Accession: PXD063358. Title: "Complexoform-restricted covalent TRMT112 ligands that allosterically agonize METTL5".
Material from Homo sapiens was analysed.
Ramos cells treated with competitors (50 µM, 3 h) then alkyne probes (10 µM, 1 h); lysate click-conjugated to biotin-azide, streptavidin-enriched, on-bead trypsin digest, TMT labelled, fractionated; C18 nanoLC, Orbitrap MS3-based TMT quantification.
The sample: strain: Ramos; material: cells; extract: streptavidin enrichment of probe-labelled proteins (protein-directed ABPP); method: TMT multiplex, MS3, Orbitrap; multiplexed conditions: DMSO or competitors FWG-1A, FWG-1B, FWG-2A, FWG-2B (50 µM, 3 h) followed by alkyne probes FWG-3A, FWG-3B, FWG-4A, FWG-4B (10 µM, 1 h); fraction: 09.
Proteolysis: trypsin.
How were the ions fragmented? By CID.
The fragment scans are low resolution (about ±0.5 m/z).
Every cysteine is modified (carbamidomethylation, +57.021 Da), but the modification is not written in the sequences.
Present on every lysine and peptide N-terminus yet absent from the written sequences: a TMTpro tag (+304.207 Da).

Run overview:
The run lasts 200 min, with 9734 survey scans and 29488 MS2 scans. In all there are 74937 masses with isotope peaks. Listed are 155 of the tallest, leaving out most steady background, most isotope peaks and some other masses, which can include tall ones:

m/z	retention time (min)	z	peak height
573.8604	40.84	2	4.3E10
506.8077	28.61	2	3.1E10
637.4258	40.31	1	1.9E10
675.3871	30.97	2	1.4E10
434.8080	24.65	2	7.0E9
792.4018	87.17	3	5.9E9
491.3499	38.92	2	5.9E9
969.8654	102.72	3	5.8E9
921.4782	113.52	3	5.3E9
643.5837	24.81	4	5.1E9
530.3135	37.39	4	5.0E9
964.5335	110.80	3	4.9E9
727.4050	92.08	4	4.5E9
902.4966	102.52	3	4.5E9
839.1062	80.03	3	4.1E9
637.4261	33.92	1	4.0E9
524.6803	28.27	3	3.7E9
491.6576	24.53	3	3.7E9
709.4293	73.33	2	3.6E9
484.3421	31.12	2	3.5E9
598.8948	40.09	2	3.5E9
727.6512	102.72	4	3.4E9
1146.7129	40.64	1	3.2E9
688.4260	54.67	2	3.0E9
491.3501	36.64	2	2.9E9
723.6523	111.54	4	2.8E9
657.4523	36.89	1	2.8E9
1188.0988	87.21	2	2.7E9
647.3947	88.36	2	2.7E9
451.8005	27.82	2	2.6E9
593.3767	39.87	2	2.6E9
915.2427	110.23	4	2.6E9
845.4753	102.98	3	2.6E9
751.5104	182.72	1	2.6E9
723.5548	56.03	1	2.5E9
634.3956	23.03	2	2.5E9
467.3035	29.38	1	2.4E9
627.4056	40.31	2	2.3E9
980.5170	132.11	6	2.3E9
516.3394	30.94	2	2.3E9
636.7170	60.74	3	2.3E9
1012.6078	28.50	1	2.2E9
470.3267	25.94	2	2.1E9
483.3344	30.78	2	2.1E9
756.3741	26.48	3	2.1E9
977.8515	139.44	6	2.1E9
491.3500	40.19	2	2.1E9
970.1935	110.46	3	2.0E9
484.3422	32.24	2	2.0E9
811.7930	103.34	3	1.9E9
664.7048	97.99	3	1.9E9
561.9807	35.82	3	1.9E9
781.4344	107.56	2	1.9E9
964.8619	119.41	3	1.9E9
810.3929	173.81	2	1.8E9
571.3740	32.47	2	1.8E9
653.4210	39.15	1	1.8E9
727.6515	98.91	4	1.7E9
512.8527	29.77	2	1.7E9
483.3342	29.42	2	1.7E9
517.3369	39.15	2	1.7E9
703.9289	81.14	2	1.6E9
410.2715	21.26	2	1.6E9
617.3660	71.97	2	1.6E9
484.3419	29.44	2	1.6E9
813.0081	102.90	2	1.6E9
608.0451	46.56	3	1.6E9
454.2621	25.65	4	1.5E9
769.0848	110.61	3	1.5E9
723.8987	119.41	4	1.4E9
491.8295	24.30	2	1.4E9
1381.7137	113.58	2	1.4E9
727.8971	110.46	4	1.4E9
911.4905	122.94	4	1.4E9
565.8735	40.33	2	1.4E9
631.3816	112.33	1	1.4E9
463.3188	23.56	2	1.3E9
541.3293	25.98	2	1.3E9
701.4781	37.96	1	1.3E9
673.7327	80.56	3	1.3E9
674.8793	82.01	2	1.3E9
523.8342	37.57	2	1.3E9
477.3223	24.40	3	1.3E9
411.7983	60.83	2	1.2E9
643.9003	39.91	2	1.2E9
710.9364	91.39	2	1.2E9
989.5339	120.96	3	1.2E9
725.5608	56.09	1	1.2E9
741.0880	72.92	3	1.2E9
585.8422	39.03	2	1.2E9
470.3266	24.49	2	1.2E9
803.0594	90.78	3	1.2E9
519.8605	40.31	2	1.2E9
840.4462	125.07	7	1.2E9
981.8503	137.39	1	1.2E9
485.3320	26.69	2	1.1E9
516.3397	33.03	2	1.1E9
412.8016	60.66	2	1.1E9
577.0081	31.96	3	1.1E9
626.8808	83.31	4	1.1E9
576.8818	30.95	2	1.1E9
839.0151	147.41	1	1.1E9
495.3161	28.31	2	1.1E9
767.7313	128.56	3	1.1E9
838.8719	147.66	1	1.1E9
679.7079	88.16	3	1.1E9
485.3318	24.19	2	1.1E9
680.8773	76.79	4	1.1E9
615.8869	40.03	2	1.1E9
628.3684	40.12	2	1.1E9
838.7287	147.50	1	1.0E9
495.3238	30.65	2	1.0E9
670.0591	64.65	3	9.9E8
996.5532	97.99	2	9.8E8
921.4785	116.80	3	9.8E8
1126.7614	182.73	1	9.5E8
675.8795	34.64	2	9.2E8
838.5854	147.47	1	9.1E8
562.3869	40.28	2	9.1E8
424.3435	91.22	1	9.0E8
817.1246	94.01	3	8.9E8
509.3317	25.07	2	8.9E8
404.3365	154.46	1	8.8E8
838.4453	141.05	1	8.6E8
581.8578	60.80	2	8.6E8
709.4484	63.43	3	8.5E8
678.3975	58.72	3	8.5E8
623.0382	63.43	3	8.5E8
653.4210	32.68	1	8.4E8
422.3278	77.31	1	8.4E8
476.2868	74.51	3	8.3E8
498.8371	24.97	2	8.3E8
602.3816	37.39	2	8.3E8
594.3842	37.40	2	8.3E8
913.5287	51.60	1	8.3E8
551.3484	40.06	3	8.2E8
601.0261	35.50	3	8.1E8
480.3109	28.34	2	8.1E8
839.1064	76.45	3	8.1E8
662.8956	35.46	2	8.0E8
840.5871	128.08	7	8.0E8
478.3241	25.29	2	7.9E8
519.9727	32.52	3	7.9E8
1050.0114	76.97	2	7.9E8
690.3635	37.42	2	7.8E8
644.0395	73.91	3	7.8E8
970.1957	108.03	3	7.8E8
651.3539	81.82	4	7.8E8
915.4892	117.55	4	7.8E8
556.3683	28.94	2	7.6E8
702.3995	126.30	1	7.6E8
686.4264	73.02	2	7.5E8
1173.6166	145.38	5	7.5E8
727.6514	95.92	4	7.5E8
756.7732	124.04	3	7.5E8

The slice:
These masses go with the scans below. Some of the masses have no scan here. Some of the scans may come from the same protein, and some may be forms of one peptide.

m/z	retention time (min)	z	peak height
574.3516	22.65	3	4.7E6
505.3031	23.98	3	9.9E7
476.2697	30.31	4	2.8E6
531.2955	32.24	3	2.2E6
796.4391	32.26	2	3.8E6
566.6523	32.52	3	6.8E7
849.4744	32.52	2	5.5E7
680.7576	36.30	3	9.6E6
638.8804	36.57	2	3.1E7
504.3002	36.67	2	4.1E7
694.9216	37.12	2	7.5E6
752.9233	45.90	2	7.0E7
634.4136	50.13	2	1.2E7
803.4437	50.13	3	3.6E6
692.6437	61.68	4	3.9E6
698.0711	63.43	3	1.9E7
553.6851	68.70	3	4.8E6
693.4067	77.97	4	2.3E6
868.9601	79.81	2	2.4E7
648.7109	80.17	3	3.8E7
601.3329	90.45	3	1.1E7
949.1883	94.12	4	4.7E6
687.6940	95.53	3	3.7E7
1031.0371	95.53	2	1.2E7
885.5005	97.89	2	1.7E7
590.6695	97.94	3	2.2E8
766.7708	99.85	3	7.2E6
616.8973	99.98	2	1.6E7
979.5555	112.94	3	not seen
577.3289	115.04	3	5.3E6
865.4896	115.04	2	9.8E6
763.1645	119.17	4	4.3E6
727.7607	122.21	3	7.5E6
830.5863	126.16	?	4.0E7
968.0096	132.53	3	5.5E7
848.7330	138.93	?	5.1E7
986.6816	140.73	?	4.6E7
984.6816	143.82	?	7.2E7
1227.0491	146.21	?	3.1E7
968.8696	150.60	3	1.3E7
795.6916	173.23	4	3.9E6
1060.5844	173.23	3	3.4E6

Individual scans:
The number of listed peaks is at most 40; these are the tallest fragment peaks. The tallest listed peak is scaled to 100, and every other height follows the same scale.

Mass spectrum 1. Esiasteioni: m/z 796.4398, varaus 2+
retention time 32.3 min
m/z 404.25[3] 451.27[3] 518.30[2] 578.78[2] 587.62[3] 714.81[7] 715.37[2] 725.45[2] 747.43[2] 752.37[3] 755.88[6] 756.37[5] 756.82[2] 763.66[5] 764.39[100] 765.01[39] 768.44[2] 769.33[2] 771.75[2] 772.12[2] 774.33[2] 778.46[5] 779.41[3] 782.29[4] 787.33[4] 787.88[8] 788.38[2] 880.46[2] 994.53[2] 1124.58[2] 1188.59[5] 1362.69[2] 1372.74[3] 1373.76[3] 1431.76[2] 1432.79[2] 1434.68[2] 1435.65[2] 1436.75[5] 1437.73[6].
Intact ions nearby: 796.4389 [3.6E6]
Fragment assignments:
1188.59,y7
787.33,p-H2O(2+)
404.25,b1
752.37,b4
451.27,y1
880.46,b5
994.53,b6
1124.58,b7-NH3
518.30,b2
Likeliest peptide: VNSFQNM(ox)K
Estimated probability: 0.90
From: YLP motif-containing protein 1 (YLPM1, P49750)

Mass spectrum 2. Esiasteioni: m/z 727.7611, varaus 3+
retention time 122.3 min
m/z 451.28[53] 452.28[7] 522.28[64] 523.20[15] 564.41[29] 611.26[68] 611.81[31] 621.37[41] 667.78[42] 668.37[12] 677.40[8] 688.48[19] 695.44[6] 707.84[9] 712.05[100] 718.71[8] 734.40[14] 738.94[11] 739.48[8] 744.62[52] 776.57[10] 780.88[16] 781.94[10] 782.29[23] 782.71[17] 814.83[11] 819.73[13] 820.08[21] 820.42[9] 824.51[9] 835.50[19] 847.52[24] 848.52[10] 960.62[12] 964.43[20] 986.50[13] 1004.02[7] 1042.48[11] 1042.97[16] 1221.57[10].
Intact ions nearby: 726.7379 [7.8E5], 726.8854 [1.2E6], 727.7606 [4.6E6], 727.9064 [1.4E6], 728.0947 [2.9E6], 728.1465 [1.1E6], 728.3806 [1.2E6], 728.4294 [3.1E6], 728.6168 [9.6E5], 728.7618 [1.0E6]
Fragment assignments:
611.26,b8(2+)
522.28,y4
667.78,b9(2+)
621.37,y5
847.52,y7
964.43,b6
835.50,b5
688.48,b4
780.88,b11(2+)
523.20,y4 isotope
734.40,y6
960.62,y8
848.52,y7 isotope
1221.57,b8
1004.02,b15(2+)
Likeliest peptide: GVNLFEQEIILVPIHR
Estimated probability: 0.99
From: Sentrin-specific protease 2 (SENP2, Q9HC62)

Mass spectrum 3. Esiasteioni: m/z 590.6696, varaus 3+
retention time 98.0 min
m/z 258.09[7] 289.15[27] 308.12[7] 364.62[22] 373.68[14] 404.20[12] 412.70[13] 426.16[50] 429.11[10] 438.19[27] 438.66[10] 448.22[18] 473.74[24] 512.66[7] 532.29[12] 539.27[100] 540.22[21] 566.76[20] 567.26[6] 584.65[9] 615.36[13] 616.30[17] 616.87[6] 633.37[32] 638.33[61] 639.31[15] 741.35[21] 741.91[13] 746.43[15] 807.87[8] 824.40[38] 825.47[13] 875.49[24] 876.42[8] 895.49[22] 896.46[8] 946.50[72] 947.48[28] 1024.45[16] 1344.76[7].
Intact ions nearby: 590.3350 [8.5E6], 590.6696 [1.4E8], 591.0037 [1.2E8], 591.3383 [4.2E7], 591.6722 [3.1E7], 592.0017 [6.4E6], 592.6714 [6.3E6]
Fragment assignments:
539.27,y5
946.50,b6
638.33,y6
426.16,y4
824.40,y7
633.37,b3
947.48,b6 isotope
289.15,y3
438.19,b5(2+)
875.49,b5
473.74,b6(2+)
895.49,y8
741.35,b10(2+)
540.22,y5 isotope
566.76,b7(2+)
448.22,y8(2+)
616.30,b8(2+) or b3-NH3
1024.45,y9
746.43,b4
639.31,y6 isotope
373.68,b4(2+)
615.36,b3-H2O
825.47,y7 isotope
412.70,y7(2+)
404.20,b1
532.29,b2
584.65,p-H2O(3+)
876.42,b5 isotope
896.46,y8 isotope
1344.76,b9
512.66,y9(2+)
Likeliest peptide: VQTLEAWVIHGGR
Estimated probability: 0.99
From: ADP-ribosyl cyclase/cyclic ADP-ribose hydrolase 1 (CD38, P28907)

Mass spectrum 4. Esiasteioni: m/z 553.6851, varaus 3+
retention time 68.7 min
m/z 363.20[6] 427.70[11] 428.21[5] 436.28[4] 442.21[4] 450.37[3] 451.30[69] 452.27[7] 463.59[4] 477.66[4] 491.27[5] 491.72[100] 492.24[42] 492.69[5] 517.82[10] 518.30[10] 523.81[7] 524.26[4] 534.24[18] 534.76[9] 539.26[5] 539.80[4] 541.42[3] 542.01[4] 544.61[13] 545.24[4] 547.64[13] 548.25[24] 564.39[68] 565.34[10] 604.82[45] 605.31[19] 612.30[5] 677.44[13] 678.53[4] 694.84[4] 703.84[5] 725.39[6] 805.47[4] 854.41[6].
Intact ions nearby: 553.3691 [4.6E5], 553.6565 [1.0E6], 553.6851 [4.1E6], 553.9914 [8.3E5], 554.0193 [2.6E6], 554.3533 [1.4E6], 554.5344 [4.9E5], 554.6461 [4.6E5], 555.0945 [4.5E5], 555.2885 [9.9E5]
Fragment assignments:
491.72,b6(2+)
451.30,y1
564.39,y2
604.82,b8(2+)
548.25,b7(2+)
677.44,y3
547.64,p-H2O(3+)
427.70,b5(2+)
565.34,y2 isotope
452.27,y1 isotope
363.20,b4(2+)
725.39,b4
854.41,b5
612.30,b3
678.53,y3 isotope
805.47,y4
442.21,b1
541.42,b2
Likeliest peptide: HVAIEQLLK
Estimated probability: 0.99
From: Protein EURL homolog (EURL, Q9NYK6)

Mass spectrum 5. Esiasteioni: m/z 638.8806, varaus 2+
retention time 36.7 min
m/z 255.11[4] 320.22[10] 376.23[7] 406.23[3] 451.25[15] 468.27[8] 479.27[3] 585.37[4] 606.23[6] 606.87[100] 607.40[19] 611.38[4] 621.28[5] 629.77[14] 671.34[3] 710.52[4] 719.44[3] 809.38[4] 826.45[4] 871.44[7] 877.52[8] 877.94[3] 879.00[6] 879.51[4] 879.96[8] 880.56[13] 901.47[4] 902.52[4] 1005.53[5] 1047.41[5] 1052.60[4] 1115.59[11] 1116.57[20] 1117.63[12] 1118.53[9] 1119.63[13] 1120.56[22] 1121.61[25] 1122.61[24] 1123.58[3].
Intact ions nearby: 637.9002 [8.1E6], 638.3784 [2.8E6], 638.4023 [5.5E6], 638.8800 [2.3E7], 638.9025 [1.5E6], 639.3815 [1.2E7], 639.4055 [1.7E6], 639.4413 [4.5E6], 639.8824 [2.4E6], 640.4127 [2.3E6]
Fragment assignments:
629.77,p-H2O(2+)
877.52,b6
871.44,y9
606.23,b3
1005.53,b8
255.11,y2-NH3
719.44,b4
406.23,b1
671.34,y7
Likeliest peptide: TSLLASGAPR
Estimated probability: 0.90
From: Integrin alpha-L (ITGAL, P20701)

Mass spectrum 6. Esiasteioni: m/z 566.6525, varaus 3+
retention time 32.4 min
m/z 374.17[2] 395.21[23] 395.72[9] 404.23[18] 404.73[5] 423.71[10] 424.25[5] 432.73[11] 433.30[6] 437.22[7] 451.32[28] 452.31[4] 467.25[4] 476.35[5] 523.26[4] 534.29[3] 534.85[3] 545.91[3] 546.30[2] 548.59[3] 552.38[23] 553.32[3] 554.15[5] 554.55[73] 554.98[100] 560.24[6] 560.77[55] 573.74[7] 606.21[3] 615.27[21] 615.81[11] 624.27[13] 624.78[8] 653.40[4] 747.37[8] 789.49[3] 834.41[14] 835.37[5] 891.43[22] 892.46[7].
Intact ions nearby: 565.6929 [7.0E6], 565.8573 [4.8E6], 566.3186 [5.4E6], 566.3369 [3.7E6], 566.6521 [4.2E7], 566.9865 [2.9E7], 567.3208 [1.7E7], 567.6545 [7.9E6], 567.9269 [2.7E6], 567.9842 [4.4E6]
Fragment assignments:
560.77,p-H2O(3+)
451.32,y1
395.21,y5-H2O(2+)
552.38,y2
891.43,b5
615.27,b9-H2O(2+)
404.23,y5(2+)
834.41,b4
624.27,b9(2+)
432.73,y6(2+)
423.71,y6-H2O(2+)
747.37,b3
892.46,b5 isotope
437.22,b5-H2O(2+)
573.74,b8(2+)
835.37,b4 isotope
476.35,y7(2+)
523.26,b7(2+)
653.40,y3
452.31,y1 isotope
553.32,y2 isotope
534.29,y2-H2O
789.49,y5-H2O
Likeliest peptide: QQWSGPGTTK
Estimated probability: 0.99
From: ADP-ribosyl cyclase/cyclic ADP-ribose hydrolase 1 (CD38, P28907)

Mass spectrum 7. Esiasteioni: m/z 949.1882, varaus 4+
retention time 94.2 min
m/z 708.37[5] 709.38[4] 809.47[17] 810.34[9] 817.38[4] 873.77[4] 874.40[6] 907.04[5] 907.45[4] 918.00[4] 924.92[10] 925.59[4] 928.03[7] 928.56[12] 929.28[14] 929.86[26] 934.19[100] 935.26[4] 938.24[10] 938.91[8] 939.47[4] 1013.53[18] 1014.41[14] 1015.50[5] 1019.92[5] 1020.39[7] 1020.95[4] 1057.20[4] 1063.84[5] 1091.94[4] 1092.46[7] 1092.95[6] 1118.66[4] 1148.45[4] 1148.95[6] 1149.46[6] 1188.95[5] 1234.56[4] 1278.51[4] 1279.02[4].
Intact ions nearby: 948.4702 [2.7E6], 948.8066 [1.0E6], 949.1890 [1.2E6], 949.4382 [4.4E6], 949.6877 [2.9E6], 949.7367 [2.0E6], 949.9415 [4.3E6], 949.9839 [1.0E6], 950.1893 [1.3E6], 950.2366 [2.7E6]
Fragment assignments: no assignments
Likeliest peptide: unidentified

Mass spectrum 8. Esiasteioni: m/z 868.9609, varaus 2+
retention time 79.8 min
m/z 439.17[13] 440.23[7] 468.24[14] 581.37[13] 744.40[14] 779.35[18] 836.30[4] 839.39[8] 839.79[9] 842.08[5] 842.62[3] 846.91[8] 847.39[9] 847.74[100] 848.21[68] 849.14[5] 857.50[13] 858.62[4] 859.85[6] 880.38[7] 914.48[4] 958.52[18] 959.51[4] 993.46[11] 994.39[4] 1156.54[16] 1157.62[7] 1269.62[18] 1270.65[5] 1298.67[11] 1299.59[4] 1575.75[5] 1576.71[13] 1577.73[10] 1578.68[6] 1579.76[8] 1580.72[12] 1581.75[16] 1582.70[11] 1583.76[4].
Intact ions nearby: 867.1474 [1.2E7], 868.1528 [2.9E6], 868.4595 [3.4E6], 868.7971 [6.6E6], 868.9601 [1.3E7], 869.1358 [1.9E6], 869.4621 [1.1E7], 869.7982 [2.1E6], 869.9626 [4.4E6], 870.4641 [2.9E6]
Fragment assignments:
958.52,b5
1269.62,y10
779.35,y6
1156.54,y9
468.24,b1
744.40,b3
439.17,y3
581.37,b2
857.50,b4
1298.67,b8
993.46,y8
839.39,b4-H2O
880.38,y7
1157.62,y9 isotope
859.85,p-H2O(2+)
858.62,b4 isotope
1299.59,b8 isotope
959.51,b5 isotope
994.39,y8 isotope
Likeliest peptide: YLYLTPQDYTR
Estimated probability: 0.99
From: Acetyl-CoA carboxylase 2 (ACACB, O00763)

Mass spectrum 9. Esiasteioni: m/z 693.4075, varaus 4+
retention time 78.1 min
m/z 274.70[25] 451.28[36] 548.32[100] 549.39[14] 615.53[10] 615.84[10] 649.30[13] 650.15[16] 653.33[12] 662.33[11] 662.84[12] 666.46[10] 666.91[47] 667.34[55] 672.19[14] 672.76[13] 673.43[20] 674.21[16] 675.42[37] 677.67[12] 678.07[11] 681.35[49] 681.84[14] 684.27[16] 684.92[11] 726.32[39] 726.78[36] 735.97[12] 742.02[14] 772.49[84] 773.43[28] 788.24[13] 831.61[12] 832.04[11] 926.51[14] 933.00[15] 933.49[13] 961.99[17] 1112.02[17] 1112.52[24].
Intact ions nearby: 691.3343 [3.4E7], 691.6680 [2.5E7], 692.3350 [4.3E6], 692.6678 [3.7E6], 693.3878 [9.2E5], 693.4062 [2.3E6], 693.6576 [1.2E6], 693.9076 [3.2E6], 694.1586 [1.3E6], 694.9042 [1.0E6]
Fragment assignments:
548.32,y2
772.49,b5
667.34,y16(3+)
451.28,y1
773.43,b5 isotope
274.70,y2(2+)
1112.52,b19(2+)
673.43,a4
933.00,b16(2+)
926.51,b7
549.39,y2 isotope
653.33,b11(2+)
684.92,y9(2+) or y17-H2O(3+)
615.84,y14(3+)
Likeliest peptide: LVSPAPGPGPQPHLVITEQPK
Estimated probability: 0.90
From: Transcription factor RelB (RELB, Q01201)

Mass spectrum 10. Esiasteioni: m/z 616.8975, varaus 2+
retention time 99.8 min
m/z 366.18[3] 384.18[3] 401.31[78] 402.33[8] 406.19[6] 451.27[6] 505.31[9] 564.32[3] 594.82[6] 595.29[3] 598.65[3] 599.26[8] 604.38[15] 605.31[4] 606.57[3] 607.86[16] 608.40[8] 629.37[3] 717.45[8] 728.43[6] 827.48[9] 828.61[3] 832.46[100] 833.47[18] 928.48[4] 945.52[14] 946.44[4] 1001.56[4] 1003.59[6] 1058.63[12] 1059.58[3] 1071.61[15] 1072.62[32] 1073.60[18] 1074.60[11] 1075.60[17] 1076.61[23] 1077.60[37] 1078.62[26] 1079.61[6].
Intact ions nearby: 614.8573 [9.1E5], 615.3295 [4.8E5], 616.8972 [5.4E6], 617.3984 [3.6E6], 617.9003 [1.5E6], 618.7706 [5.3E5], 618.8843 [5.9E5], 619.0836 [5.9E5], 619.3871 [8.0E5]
Fragment assignments:
832.46,b5
401.31,y3
833.47,b5 isotope
607.86,p-H2O(2+)
604.38,b3
945.52,b6
1058.63,b7
827.48,y7
505.31,b2
402.33,y3 isotope
717.45,b4
406.19,b1
728.43,y6
928.48,b6-NH3
946.44,b6 isotope
605.31,b3 isotope
1059.58,b7 isotope
384.18,y3-NH3
828.61,y7 isotope
629.37,y5
Likeliest peptide: TVVLDLLR
Estimated probability: 0.99
From: Acetyl-CoA carboxylase 2 (ACACB, O00763)

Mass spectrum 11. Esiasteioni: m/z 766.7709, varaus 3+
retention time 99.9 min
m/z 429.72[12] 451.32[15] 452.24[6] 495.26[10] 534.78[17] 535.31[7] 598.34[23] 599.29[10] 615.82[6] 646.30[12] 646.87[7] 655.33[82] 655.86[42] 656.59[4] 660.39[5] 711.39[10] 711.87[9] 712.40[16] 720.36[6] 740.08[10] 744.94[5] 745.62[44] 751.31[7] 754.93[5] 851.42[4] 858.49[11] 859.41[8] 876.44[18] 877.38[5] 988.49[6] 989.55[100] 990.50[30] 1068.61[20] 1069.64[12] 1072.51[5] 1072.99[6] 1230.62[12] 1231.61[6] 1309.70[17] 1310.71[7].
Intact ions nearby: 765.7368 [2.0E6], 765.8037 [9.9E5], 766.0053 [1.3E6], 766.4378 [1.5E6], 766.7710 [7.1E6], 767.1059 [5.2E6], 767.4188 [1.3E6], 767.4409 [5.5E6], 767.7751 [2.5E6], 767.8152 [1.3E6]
Fragment assignments:
989.55,b6
655.33,y9(2+)
990.50,b6 isotope
598.34,y2
1068.61,y6
876.44,b5
534.78,y6(2+) or b7-H2O(2+)
1309.70,y9
451.32,y1
1230.62,b9
1069.64,y6 isotope
646.30,y9-H2O(2+)
429.72,y4(2+)
858.49,y4
711.39,y3
495.26,b6(2+)
599.29,y2 isotope
711.87,y10(2+) or b11-H2O(2+)
1231.61,b9 isotope
615.82,b9(2+)
452.24,y1 isotope
660.39,b3
877.38,b5 isotope
851.42,b13(2+)
Likeliest peptide: QVQSEIPGSPIFLM(ox)K
Estimated probability: 0.99
From: Acetyl-CoA carboxylase 2 (ACACB, O00763)

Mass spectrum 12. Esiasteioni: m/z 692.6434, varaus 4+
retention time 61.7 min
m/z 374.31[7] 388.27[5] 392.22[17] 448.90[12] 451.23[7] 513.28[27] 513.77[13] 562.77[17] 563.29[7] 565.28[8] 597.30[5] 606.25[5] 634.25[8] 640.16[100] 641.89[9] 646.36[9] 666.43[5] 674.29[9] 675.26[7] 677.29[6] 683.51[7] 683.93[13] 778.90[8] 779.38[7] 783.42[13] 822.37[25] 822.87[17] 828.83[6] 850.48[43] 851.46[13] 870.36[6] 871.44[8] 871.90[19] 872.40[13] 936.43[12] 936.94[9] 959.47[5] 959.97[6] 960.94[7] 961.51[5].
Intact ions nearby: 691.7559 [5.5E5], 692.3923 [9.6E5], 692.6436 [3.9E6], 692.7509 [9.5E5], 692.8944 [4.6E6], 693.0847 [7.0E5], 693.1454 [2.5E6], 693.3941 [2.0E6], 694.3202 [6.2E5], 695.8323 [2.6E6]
Fragment assignments:
640.16,b11(3+)
850.48,y5
513.28,b6(2+) or b2-H2O
822.37,y9(2+)
871.90,y10(2+)
562.77,b7(2+)
392.22,b4(2+)
851.46,y5 isotope
783.42,b4
936.43,y11(2+)
448.90,b5(2+)
646.36,b3
641.89,y6(2+)
778.90,y8(2+)
565.28,y2
451.23,y1
677.29,b9-H2O(2+)
959.47,b11(2+)
666.43,y3
597.30,b8-H2O(2+)
606.25,b8(2+)
Likeliest peptide: ILDHLEVSCNKPSTNK
Estimated probability: 0.99
From: HAUS augmin-like complex subunit 6 (HAUS6, Q7Z4H7)

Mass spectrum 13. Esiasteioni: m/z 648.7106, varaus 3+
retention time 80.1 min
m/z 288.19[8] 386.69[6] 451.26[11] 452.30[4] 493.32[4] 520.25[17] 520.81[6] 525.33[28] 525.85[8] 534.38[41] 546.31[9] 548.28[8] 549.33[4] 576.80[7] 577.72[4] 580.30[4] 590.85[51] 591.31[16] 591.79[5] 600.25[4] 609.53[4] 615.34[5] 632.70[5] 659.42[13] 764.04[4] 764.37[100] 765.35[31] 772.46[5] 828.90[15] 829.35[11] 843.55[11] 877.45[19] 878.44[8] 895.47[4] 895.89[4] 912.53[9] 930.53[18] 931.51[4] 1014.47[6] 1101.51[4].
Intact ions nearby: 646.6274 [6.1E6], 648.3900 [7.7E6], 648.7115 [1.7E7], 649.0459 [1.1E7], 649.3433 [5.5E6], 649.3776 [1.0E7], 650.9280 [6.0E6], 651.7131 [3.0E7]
Fragment assignments:
764.37,y6
590.85,b8(2+)
534.38,b7(2+)
765.35,y6 isotope
525.33,b7-H2O(2+)
877.45,y7
930.53,b6
828.90,b12(2+)
659.42,b3
843.55,b5
546.31,b2
912.53,b6-H2O
288.19,y2
878.44,y7 isotope
1014.47,y8
772.46,b4
1101.51,y9
580.30,y4
931.51,b6 isotope
Likeliest peptide: QILIASHLPSYELR
Estimated probability: 0.99
From: Acetyl-CoA carboxylase 2 (ACACB, O00763)

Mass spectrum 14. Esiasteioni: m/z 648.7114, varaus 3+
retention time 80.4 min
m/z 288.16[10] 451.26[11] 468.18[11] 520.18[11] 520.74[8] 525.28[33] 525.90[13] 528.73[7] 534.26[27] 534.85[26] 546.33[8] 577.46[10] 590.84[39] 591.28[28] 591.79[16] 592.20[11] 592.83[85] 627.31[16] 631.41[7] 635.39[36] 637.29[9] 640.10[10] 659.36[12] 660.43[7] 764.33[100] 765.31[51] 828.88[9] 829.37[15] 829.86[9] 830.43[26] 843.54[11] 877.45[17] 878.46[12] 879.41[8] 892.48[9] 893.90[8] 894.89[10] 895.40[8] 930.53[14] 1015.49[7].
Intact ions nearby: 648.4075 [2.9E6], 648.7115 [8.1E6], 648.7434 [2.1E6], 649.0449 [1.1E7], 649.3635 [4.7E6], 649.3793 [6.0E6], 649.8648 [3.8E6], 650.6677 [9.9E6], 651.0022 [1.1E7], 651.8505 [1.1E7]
Same precursor as scan 13 and at about the same time. Shared peaks include scan 13's b5, b6, b7(2+), b8(2+), b12(2+), y2, y6 and y7.
Fragment assignments:
764.33,y6
765.31,y6 isotope
590.84,b8(2+)
525.28,b7-H2O(2+)
534.26,b7(2+)
877.45,y7
829.37,b12(2+)
930.53,b6
659.36,b3
843.54,b5
288.16,y2
546.33,b2
631.41,a3
Likeliest peptide: QILIASHLPSYELR
Estimated probability: 0.99
From: Acetyl-CoA carboxylase 2 (ACACB, O00763)

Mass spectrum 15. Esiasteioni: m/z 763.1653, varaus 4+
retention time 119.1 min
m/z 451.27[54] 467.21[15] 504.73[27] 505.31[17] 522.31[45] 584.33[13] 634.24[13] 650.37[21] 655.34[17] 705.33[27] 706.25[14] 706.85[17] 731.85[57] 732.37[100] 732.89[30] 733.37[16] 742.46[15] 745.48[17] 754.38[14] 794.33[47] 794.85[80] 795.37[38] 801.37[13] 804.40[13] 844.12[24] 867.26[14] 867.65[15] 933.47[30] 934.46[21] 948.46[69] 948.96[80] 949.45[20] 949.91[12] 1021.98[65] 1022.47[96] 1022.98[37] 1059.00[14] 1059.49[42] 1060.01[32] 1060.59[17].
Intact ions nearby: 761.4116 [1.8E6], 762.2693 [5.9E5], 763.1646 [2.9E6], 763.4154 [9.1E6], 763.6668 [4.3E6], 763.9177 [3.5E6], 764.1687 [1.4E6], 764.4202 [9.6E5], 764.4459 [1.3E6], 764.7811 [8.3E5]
Fragment assignments:
732.37,y13(2+)
794.33,b11(2+)
1059.49,y19(2+)
933.47,b5
934.46,b5 isotope
467.21,b5(2+)
742.46,a4
804.40,y7
584.33,b3
Likeliest peptide: HAAWYPSEILDPHVVLLTSDNVIR
Estimated probability: 0.60
From: Nuclear pore complex protein Nup88 (NUP88, Q99567), if the peptide is right

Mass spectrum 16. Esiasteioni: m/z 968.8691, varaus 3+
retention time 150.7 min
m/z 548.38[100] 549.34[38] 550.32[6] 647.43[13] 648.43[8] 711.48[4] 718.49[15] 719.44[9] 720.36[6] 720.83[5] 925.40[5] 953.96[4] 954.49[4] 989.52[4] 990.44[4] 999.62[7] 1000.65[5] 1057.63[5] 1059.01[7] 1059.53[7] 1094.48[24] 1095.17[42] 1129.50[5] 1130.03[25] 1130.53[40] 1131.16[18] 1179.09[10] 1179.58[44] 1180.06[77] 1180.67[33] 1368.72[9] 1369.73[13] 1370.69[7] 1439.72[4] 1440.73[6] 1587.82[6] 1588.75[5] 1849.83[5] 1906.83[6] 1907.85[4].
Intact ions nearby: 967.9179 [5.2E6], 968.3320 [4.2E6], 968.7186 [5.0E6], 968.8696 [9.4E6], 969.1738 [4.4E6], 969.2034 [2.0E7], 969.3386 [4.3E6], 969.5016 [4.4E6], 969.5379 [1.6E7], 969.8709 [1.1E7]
Fragment assignments:
548.38,y2
1179.58,b21(2+)
549.34,y2 isotope
1130.03,b20(2+)
1094.48,b19(2+)
718.49,y4
647.43,y3
719.44,y4 isotope
1368.72,b11
1059.01,b18(2+)
999.62,y7
953.96,b16(2+)
1439.72,b12
Likeliest peptide: AYTASLGETAVAFDFGPLAAVPK
Estimated probability: 0.90
From: Nuclear pore complex protein Nup88 (NUP88, Q99567)

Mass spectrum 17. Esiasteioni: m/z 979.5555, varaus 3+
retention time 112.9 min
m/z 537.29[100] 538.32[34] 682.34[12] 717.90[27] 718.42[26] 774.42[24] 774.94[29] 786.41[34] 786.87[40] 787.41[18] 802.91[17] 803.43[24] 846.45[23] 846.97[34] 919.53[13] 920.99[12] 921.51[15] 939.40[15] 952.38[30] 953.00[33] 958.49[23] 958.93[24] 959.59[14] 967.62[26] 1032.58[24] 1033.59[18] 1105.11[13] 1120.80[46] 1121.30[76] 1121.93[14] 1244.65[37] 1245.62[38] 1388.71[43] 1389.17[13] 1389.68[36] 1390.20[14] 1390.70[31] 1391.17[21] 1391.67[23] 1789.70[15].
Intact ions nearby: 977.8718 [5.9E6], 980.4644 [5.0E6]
Fragment assignments:
1388.71,y14
786.87,y16(2+)
1244.65,y12
846.97,b15(2+)
953.00,b17(2+)
774.94,b13(2+)
717.90,b12(2+)
967.62,b7
803.43,b14(2+)
1032.58,y10
1033.59,y10 isotope
919.53,y9
682.34,b11(2+)
Likeliest peptide: VARPPAAPELGALGSPDLSSLSLAVSR with an M+1 precursor
Estimated probability: 0.90
From: Transcription factor RelB (RELB, Q01201)

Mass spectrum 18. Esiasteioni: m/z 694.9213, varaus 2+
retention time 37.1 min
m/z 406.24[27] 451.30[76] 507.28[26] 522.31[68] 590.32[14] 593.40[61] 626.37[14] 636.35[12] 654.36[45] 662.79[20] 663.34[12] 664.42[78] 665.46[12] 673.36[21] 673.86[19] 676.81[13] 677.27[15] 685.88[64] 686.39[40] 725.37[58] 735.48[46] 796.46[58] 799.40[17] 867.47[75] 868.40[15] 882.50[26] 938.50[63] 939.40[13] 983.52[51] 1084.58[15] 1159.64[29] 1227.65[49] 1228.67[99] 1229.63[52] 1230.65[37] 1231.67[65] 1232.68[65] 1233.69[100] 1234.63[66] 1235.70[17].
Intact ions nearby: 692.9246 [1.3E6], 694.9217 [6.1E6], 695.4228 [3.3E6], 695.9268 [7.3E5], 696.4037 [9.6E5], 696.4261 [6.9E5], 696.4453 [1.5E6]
Fragment assignments: no assignments
Likeliest peptide: no reliable match

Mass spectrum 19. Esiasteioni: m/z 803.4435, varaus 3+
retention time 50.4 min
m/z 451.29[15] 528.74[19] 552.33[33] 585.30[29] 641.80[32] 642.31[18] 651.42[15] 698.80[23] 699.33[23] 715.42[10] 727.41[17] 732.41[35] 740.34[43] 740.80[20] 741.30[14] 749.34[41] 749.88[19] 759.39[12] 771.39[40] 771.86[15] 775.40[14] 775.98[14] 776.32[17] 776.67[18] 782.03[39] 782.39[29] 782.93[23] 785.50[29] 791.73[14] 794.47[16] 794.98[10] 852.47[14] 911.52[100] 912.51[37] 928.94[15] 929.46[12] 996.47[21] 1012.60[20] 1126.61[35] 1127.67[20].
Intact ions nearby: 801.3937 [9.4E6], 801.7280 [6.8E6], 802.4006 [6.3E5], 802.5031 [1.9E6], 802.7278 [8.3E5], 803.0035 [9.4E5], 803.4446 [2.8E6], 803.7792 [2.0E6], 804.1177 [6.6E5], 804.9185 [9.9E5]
Fragment assignments:
911.52,y5
740.34,b11-H2O(2+)
749.34,b11(2+)
912.51,y5 isotope
1126.61,y7
552.33,y2
641.80,b9(2+)
585.30,b8(2+)
699.33,b10(2+)
1127.67,y7 isotope
1012.60,y6
528.74,b7(2+)
651.42,y3
451.29,y1
928.94,b14(2+)
852.47,b5
715.42,b4
Likeliest peptide: QGPQHGM(ox)LINTPYVTK
Estimated probability: 0.99
From: Acetyl-CoA carboxylase 2 (ACACB, O00763)

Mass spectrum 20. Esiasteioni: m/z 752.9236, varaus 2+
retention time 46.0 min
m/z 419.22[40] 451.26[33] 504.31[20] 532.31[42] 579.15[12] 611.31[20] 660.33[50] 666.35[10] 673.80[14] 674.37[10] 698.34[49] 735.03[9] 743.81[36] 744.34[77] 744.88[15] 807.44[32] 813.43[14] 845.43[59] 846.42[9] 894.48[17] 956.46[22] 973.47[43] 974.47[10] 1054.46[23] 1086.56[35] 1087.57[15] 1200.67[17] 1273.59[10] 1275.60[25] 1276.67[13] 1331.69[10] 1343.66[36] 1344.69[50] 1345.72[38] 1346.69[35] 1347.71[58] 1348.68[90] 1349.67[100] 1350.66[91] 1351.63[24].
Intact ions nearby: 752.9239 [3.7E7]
Fragment assignments:
744.34,p-H2O(2+)
845.43,y4
660.33,b3
698.34,y3
973.47,y5
532.31,b2
419.22,b1
1086.56,y6
451.26,y1
807.44,b4
1054.46,b6
956.46,y5-NH3
504.31,a2
611.31,y2
894.48,b5
1087.57,y6 isotope
974.47,y5 isotope
846.42,y4 isotope
Likeliest peptide: NIQFSCK
Estimated probability: 0.99
From: ADP-ribosyl cyclase/cyclic ADP-ribose hydrolase 1 (CD38, P28907)

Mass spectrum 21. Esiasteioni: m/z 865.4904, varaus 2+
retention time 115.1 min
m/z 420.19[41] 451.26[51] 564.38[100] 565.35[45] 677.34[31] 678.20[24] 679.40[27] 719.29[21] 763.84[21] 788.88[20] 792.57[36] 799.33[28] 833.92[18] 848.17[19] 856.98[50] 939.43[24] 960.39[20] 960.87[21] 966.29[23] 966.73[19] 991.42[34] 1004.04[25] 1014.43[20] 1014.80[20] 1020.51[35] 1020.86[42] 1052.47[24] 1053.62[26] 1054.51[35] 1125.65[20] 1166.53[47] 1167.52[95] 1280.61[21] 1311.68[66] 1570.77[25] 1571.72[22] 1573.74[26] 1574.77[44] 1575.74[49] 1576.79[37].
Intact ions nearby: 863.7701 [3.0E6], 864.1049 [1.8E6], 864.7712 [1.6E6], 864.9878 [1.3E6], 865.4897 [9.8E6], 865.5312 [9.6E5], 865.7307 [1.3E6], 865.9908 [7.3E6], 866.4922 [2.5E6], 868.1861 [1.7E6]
Fragment assignments:
564.38,y2
451.26,y1
1166.53,b8
565.35,y2 isotope
420.19,b1
792.57,y4
677.34,b3
679.40,y3
1053.62,y7
939.43,y5
Likeliest peptide: DWAGGFLDLK
Estimated probability: 0.99
From: Integrin alpha-L (ITGAL, P20701)

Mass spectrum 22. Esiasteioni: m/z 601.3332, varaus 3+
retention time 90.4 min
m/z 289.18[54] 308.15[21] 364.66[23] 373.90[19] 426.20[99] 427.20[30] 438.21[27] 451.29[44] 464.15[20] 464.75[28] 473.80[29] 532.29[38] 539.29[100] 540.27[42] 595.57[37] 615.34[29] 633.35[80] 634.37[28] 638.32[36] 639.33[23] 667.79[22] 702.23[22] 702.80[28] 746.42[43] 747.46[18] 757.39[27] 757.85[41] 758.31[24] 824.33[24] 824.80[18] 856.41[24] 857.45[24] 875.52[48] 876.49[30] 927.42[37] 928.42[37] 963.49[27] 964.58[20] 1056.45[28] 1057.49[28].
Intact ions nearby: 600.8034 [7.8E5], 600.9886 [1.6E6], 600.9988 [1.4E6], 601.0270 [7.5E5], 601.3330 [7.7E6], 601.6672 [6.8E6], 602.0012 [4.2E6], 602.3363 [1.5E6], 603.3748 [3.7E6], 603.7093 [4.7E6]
Compared with scan 3, this peptide measures about 31.99 Da heavier. Recurring here: scan 3's b4(2+), b5, b5(2+), b6(2+), y3, y4, y5 and y6. Moved by the same mass, divided by the ion's charge: scan 3's y7 to 856.41, y8 to 927.42, y8(2+) to 464.15, y9 to 1056.45.
Fragment assignments:
539.29,y5
426.20,y4
633.35,b3
289.18,y3
875.52,b5
746.42,b4
540.27,y5 isotope
757.85,b10(2+)
532.29,b2
927.42,y8
595.57,p-H2O(3+)
638.32,y6
876.49,b5 isotope
427.20,y4 isotope
615.34,b3-H2O
473.80,b6(2+)
634.37,b3 isotope
1056.45,y9
438.21,b5(2+)
857.45,b5-H2O
856.41,y7
464.15,y8(2+)
373.90,b4(2+)
747.46,b4 isotope
Likeliest peptide: VQTLEAW(diox)VIHGGR
Estimated probability: 0.90
From: ADP-ribosyl cyclase/cyclic ADP-ribose hydrolase 1 (CD38, P28907)

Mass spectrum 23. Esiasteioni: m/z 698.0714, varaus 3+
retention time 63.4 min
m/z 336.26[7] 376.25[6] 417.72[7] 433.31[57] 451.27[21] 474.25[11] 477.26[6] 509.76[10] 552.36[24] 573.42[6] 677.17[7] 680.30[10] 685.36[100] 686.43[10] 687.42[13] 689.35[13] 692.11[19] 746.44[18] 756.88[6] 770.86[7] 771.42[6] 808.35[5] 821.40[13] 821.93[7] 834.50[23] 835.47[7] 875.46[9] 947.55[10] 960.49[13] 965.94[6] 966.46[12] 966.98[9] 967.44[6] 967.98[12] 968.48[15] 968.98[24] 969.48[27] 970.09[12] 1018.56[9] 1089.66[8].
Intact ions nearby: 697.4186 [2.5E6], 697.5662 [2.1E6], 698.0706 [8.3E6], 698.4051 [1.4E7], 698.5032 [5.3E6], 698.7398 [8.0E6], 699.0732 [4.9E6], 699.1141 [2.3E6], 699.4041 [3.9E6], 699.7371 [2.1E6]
Fragment assignments:
433.31,y1-H2O
552.36,y2
834.50,b5
451.27,y1
692.11,p-H2O(3+)
746.44,y4
821.40,b13(2+)
689.35,y3
687.42,b4
474.25,b6(2+)
947.55,b6
509.76,b7(2+)
875.46,y5
1018.56,b7
1089.66,b8
770.86,b12(2+)
417.72,b5(2+)
835.47,b5 isotope
477.26,b2
376.25,b1
573.42,y8(2+)
808.35,y12(2+)
Likeliest peptide: ATPLFIAAQEGHTK
Estimated probability: 0.99
From: Ankyrin repeat and SOCS box protein 3 (ASB3, Q9Y575)

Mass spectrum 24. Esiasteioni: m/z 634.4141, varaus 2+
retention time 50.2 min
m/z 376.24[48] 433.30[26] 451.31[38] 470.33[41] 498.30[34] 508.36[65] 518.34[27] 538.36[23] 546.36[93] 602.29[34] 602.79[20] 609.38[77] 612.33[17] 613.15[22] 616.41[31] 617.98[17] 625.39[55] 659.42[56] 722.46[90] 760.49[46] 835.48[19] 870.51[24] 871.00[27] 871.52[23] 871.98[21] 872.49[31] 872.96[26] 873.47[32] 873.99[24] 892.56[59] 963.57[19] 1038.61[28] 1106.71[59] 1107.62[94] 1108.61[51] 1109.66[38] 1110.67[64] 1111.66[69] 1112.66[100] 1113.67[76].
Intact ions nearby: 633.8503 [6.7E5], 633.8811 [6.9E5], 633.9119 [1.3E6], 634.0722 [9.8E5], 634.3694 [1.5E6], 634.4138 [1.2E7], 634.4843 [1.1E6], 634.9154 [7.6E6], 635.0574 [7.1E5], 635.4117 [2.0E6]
Fragment assignments:
546.36,b3
722.46,y4
892.56,y6
625.39,p-H2O(2+)
376.24,b1
451.31,y1
518.34,a3
433.30,b2
538.36,y2
835.48,y5
Likeliest peptide: AGLALSK
Estimated probability: 0.70
Competing matches: AGLLASK (prob. 0.20)
The peaks leave doubt about the order of one residue pair.
From: Endonuclease 8-like 3 (NEIL3, Q8TAT5), if the peptide is right

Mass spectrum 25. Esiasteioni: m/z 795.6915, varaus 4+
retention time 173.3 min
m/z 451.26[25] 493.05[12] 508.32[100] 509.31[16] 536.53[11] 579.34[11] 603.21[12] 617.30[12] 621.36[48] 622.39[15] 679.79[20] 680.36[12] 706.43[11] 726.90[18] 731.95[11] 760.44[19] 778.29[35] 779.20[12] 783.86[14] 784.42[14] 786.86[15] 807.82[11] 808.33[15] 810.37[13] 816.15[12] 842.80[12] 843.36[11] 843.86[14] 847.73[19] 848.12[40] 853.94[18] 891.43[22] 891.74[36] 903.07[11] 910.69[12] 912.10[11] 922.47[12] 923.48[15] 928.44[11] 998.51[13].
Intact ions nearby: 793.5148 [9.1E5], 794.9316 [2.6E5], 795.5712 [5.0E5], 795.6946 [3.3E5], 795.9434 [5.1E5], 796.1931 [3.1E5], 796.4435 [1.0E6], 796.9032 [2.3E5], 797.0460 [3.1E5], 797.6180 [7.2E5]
Fragment assignments:
508.32,y2
621.36,y3
848.12,y13(2+)
451.26,y1
509.31,y2 isotope
622.39,y3 isotope
843.36,b13(2+)
912.10,y14(2+)
807.82,b12(2+)
Likeliest peptide: LPLTALAQNMQEASTQLEDSLLGK
Estimated probability: 0.90
From: Rho GTPase-activating protein 17 (ARHGAP17, Q68EM7)

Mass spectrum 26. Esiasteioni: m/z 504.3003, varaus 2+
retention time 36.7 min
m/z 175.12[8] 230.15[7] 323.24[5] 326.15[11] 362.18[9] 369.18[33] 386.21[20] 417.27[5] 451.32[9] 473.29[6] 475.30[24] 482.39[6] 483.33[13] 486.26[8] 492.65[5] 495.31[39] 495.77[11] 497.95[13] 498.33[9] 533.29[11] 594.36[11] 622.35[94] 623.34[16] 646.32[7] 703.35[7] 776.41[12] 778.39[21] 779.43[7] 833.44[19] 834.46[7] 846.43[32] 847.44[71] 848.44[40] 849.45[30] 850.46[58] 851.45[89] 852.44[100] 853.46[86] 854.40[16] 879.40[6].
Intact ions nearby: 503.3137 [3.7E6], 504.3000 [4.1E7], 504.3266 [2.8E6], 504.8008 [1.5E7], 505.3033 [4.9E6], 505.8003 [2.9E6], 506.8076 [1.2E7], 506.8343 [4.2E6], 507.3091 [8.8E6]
Fragment assignments:
622.35,b3
495.31,p-H2O(2+)
369.18,y4-NH3
475.30,b2
386.21,y4
833.44,b6
623.34,b3 isotope
776.41,b5
533.29,y5
594.36,a3
362.18,b1
175.12,y1
646.32,y6
834.46,b6 isotope
Likeliest peptide: GLFPGGR
Estimated probability: 0.99
From: Integrin alpha-L (ITGAL, P20701)

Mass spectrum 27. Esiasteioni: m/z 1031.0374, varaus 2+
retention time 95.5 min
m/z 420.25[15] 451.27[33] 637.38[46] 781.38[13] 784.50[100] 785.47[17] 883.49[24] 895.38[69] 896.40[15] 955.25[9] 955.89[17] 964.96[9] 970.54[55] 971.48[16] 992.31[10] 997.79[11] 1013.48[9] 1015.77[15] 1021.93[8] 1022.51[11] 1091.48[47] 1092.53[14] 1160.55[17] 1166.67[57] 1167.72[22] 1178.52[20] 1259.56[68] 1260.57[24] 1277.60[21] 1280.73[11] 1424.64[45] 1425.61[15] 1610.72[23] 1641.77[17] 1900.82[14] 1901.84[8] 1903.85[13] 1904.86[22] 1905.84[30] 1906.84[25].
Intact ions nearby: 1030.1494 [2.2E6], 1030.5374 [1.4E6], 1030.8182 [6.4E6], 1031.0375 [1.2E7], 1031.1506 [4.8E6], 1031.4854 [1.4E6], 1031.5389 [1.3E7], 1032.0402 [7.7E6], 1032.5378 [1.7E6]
Fragment assignments:
784.50,y3
895.38,b5
1259.56,b9-H2O
1166.67,y7
970.54,y5
1091.48,b7
637.38,y2
1424.64,b10
451.27,y1
883.49,y4
1610.72,b11
1167.72,y7 isotope
1277.60,b9
1178.52,b8
785.47,y3 isotope
1160.55,b8-H2O
1641.77,y11
971.48,y5 isotope
896.40,b5 isotope
420.25,b1
1425.61,b10 isotope
1092.53,b7 isotope
781.38,b4
1280.73,y8
992.31,b6
1021.93,p-H2O(2+)
Likeliest peptide: DCSNNPVSVFWK
Estimated probability: 0.99
From: ADP-ribosyl cyclase/cyclic ADP-ribose hydrolase 1 (CD38, P28907)

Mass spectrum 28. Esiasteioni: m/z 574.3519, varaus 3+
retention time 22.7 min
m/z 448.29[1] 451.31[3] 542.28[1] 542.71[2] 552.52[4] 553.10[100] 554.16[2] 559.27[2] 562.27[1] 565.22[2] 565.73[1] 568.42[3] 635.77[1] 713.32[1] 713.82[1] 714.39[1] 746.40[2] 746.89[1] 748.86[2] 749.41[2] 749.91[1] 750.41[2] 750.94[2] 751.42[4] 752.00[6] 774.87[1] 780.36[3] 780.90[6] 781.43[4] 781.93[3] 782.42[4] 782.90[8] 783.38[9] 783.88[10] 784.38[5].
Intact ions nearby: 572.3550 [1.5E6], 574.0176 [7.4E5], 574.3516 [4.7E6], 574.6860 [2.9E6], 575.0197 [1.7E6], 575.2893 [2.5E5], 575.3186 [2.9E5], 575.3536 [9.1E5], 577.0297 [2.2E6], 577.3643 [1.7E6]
Fragment assignments:
553.10,b2
451.31,y1
554.16,b2 isotope
Likeliest peptide: M(ox)TPSTKK
Estimated probability: 0.70
From: Adhesion G protein-coupled receptor E3 (ADGRE3, Q9BY15), if the peptide is right

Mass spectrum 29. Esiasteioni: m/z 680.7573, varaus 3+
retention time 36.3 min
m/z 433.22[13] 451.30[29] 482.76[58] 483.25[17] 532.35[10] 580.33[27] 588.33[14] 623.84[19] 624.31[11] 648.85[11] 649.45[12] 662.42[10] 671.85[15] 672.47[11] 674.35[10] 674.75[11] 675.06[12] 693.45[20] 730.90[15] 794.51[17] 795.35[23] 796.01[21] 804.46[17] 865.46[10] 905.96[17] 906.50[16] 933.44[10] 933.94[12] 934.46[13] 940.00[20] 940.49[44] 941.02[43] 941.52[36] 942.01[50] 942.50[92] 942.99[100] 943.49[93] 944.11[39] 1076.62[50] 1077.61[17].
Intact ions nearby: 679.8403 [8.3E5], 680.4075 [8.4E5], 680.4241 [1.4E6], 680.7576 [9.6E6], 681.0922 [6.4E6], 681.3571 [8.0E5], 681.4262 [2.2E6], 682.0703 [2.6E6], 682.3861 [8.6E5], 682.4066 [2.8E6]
Fragment assignments:
482.76,b3(2+)
1076.62,y7
451.30,y1
580.33,y2
693.45,y3
623.84,b6(2+)
794.51,y4
804.46,y9(2+)
1077.61,y7 isotope
730.90,b8(2+)
588.33,b5(2+)
433.22,b1 or y5(2+)
532.35,b2
865.46,y5
674.35,b7(2+)
Likeliest peptide: QVKPNATLEK
Estimated probability: 0.99
From: Ceramide synthase 4 (CERS4, Q9HA82)

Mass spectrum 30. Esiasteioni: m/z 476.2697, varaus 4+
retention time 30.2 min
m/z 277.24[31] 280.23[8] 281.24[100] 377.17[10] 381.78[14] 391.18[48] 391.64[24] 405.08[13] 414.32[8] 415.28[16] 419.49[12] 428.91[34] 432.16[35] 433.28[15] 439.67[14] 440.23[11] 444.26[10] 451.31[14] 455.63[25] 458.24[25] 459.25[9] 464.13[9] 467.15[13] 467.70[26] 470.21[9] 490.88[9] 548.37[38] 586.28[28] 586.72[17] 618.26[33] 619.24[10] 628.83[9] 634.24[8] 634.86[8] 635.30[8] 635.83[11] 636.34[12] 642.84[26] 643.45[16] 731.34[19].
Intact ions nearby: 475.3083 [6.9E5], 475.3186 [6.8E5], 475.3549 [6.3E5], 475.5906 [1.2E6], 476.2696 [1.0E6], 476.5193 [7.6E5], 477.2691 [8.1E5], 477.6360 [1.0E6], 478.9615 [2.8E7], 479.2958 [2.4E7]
Fragment assignments:
391.18,b7(3+)
432.16,y3
428.91,b8(3+)
618.26,y4
642.84,b8(2+)
731.34,y5
415.28,b4(2+) or y3-NH3
619.24,y4 isotope
414.32,y3-H2O
Likeliest peptide: RRPDTLQLWQER
Estimated probability: 0.90
From: Leucine-rich repeat and calponin homology domain-containing protein 4 (LRCH4, O75427)

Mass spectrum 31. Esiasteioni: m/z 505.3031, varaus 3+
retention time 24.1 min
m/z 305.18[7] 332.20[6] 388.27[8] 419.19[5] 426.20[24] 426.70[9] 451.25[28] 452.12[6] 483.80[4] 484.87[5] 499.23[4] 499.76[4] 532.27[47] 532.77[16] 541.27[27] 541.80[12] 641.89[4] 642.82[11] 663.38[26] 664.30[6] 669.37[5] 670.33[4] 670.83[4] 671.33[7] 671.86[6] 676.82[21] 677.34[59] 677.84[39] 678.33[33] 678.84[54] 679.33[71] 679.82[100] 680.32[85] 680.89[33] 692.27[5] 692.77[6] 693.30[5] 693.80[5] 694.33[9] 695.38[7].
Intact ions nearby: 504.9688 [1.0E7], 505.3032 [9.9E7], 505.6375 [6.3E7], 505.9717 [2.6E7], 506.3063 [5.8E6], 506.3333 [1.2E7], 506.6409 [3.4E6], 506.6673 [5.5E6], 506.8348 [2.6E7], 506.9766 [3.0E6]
Fragment assignments:
677.34,b3-H2O
451.25,y1
663.38,y3
426.20,b4(2+)
532.77,b6(2+)
452.12,y1 isotope
332.20,y3(2+)
664.30,y3 isotope
419.19,b1
Likeliest peptide: NIYRPDK
Estimated probability: 0.90
From: ADP-ribosyl cyclase/cyclic ADP-ribose hydrolase 1 (CD38, P28907)

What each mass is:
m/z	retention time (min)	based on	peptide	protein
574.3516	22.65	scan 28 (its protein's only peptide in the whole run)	M(ox)TPSTKK (uncertain)	ADGRE3, if the peptide is right (rests on one peptide)
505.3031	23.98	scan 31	NIYRPDK	CD38
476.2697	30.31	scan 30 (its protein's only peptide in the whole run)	RRPDTLQLWQER	LRCH4 (rests on one peptide)
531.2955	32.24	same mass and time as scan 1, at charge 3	VNSFQNM(ox)K	YLPM1
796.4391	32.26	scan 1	VNSFQNM(ox)K	YLPM1
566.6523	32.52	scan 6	QQWSGPGTTK	CD38
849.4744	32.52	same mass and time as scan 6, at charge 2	QQWSGPGTTK	CD38
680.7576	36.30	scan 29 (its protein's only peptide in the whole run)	QVKPNATLEK	CERS4 (rests on one peptide)
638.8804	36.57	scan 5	TSLLASGAPR	ITGAL
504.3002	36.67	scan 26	GLFPGGR	ITGAL
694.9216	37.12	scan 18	unknown	-
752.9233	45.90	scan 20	NIQFSCK	CD38
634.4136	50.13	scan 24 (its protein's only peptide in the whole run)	AGLALSK (uncertain)	NEIL3, if the peptide is right (rests on one peptide)
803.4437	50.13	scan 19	QGPQHGM(ox)LINTPYVTK	ACACB
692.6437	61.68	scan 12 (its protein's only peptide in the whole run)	ILDHLEVSCNKPSTNK	HAUS6 (rests on one peptide)
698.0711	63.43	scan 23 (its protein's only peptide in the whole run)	ATPLFIAAQEGHTK	ASB3 (rests on one peptide)
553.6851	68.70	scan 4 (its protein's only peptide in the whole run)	HVAIEQLLK	EURL (rests on one peptide)
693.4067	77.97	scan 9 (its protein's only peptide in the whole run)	LVSPAPGPGPQPHLVITEQPK	RELB (rests on one peptide)
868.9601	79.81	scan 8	YLYLTPQDYTR	ACACB
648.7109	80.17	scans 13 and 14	QILIASHLPSYELR	ACACB
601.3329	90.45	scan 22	VQTLEAW(diox)VIHGGR	CD38
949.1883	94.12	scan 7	unknown	-
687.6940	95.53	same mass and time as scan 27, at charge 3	DCSNNPVSVFWK	CD38
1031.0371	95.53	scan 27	DCSNNPVSVFWK	CD38
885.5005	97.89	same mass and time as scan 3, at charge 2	VQTLEAWVIHGGR	CD38
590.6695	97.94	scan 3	VQTLEAWVIHGGR	CD38
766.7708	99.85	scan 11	QVQSEIPGSPIFLM(ox)K	ACACB
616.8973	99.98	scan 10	TVVLDLLR	ACACB
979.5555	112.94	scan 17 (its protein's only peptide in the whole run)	VARPPAAPELGALGSPDLSSLSLAVSR with an M+1 precursor	RELB (rests on one peptide)
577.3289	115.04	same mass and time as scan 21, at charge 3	DWAGGFLDLK	ITGAL
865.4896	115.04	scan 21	DWAGGFLDLK	ITGAL
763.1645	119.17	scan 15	HAAWYPSEILDPHVVLLTSDNVIR (uncertain)	NUP88, if the peptide is right
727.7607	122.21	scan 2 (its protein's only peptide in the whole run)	GVNLFEQEIILVPIHR	SENP2 (rests on one peptide)
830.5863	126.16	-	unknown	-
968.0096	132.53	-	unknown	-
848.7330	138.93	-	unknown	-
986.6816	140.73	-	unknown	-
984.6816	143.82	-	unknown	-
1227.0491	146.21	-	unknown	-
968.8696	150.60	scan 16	AYTASLGETAVAFDFGPLAAVPK	NUP88
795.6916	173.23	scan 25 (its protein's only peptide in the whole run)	LPLTALAQNMQEASTQLEDSLLGK	ARHGAP17 (rests on one peptide)
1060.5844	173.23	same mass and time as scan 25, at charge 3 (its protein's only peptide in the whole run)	LPLTALAQNMQEASTQLEDSLLGK	ARHGAP17 (rests on one peptide)

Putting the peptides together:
- Scans 3, 6, 20, 22, 27 and 31: 5 peptides of ADP-ribosyl cyclase/cyclic ADP-ribose hydrolase 1 (CD38, P28907). These scans cover residues 48-57, 179-190, 235-247 and 270-283 of its 300 residues.
- Scans 5, 21 and 26: 3 peptides of Integrin alpha-L (ITGAL, P20701). These scans cover residues 372-381, 417-426 and 686-692 of its 1170 residues.
- Scans 8, 10, 11, 13, 14 and 19: 5 peptides of Acetyl-CoA carboxylase 2 (ACACB, O00763). These scans cover residues 479-493, 1128-1135, 1226-1239, 1684-1699 and 1861-1871 of its 2458 residues.
- Scans 9 and 17: 2 peptides of Transcription factor RelB (RELB, Q01201). These scans cover residues 23-49 and 114-134 of its 579 residues.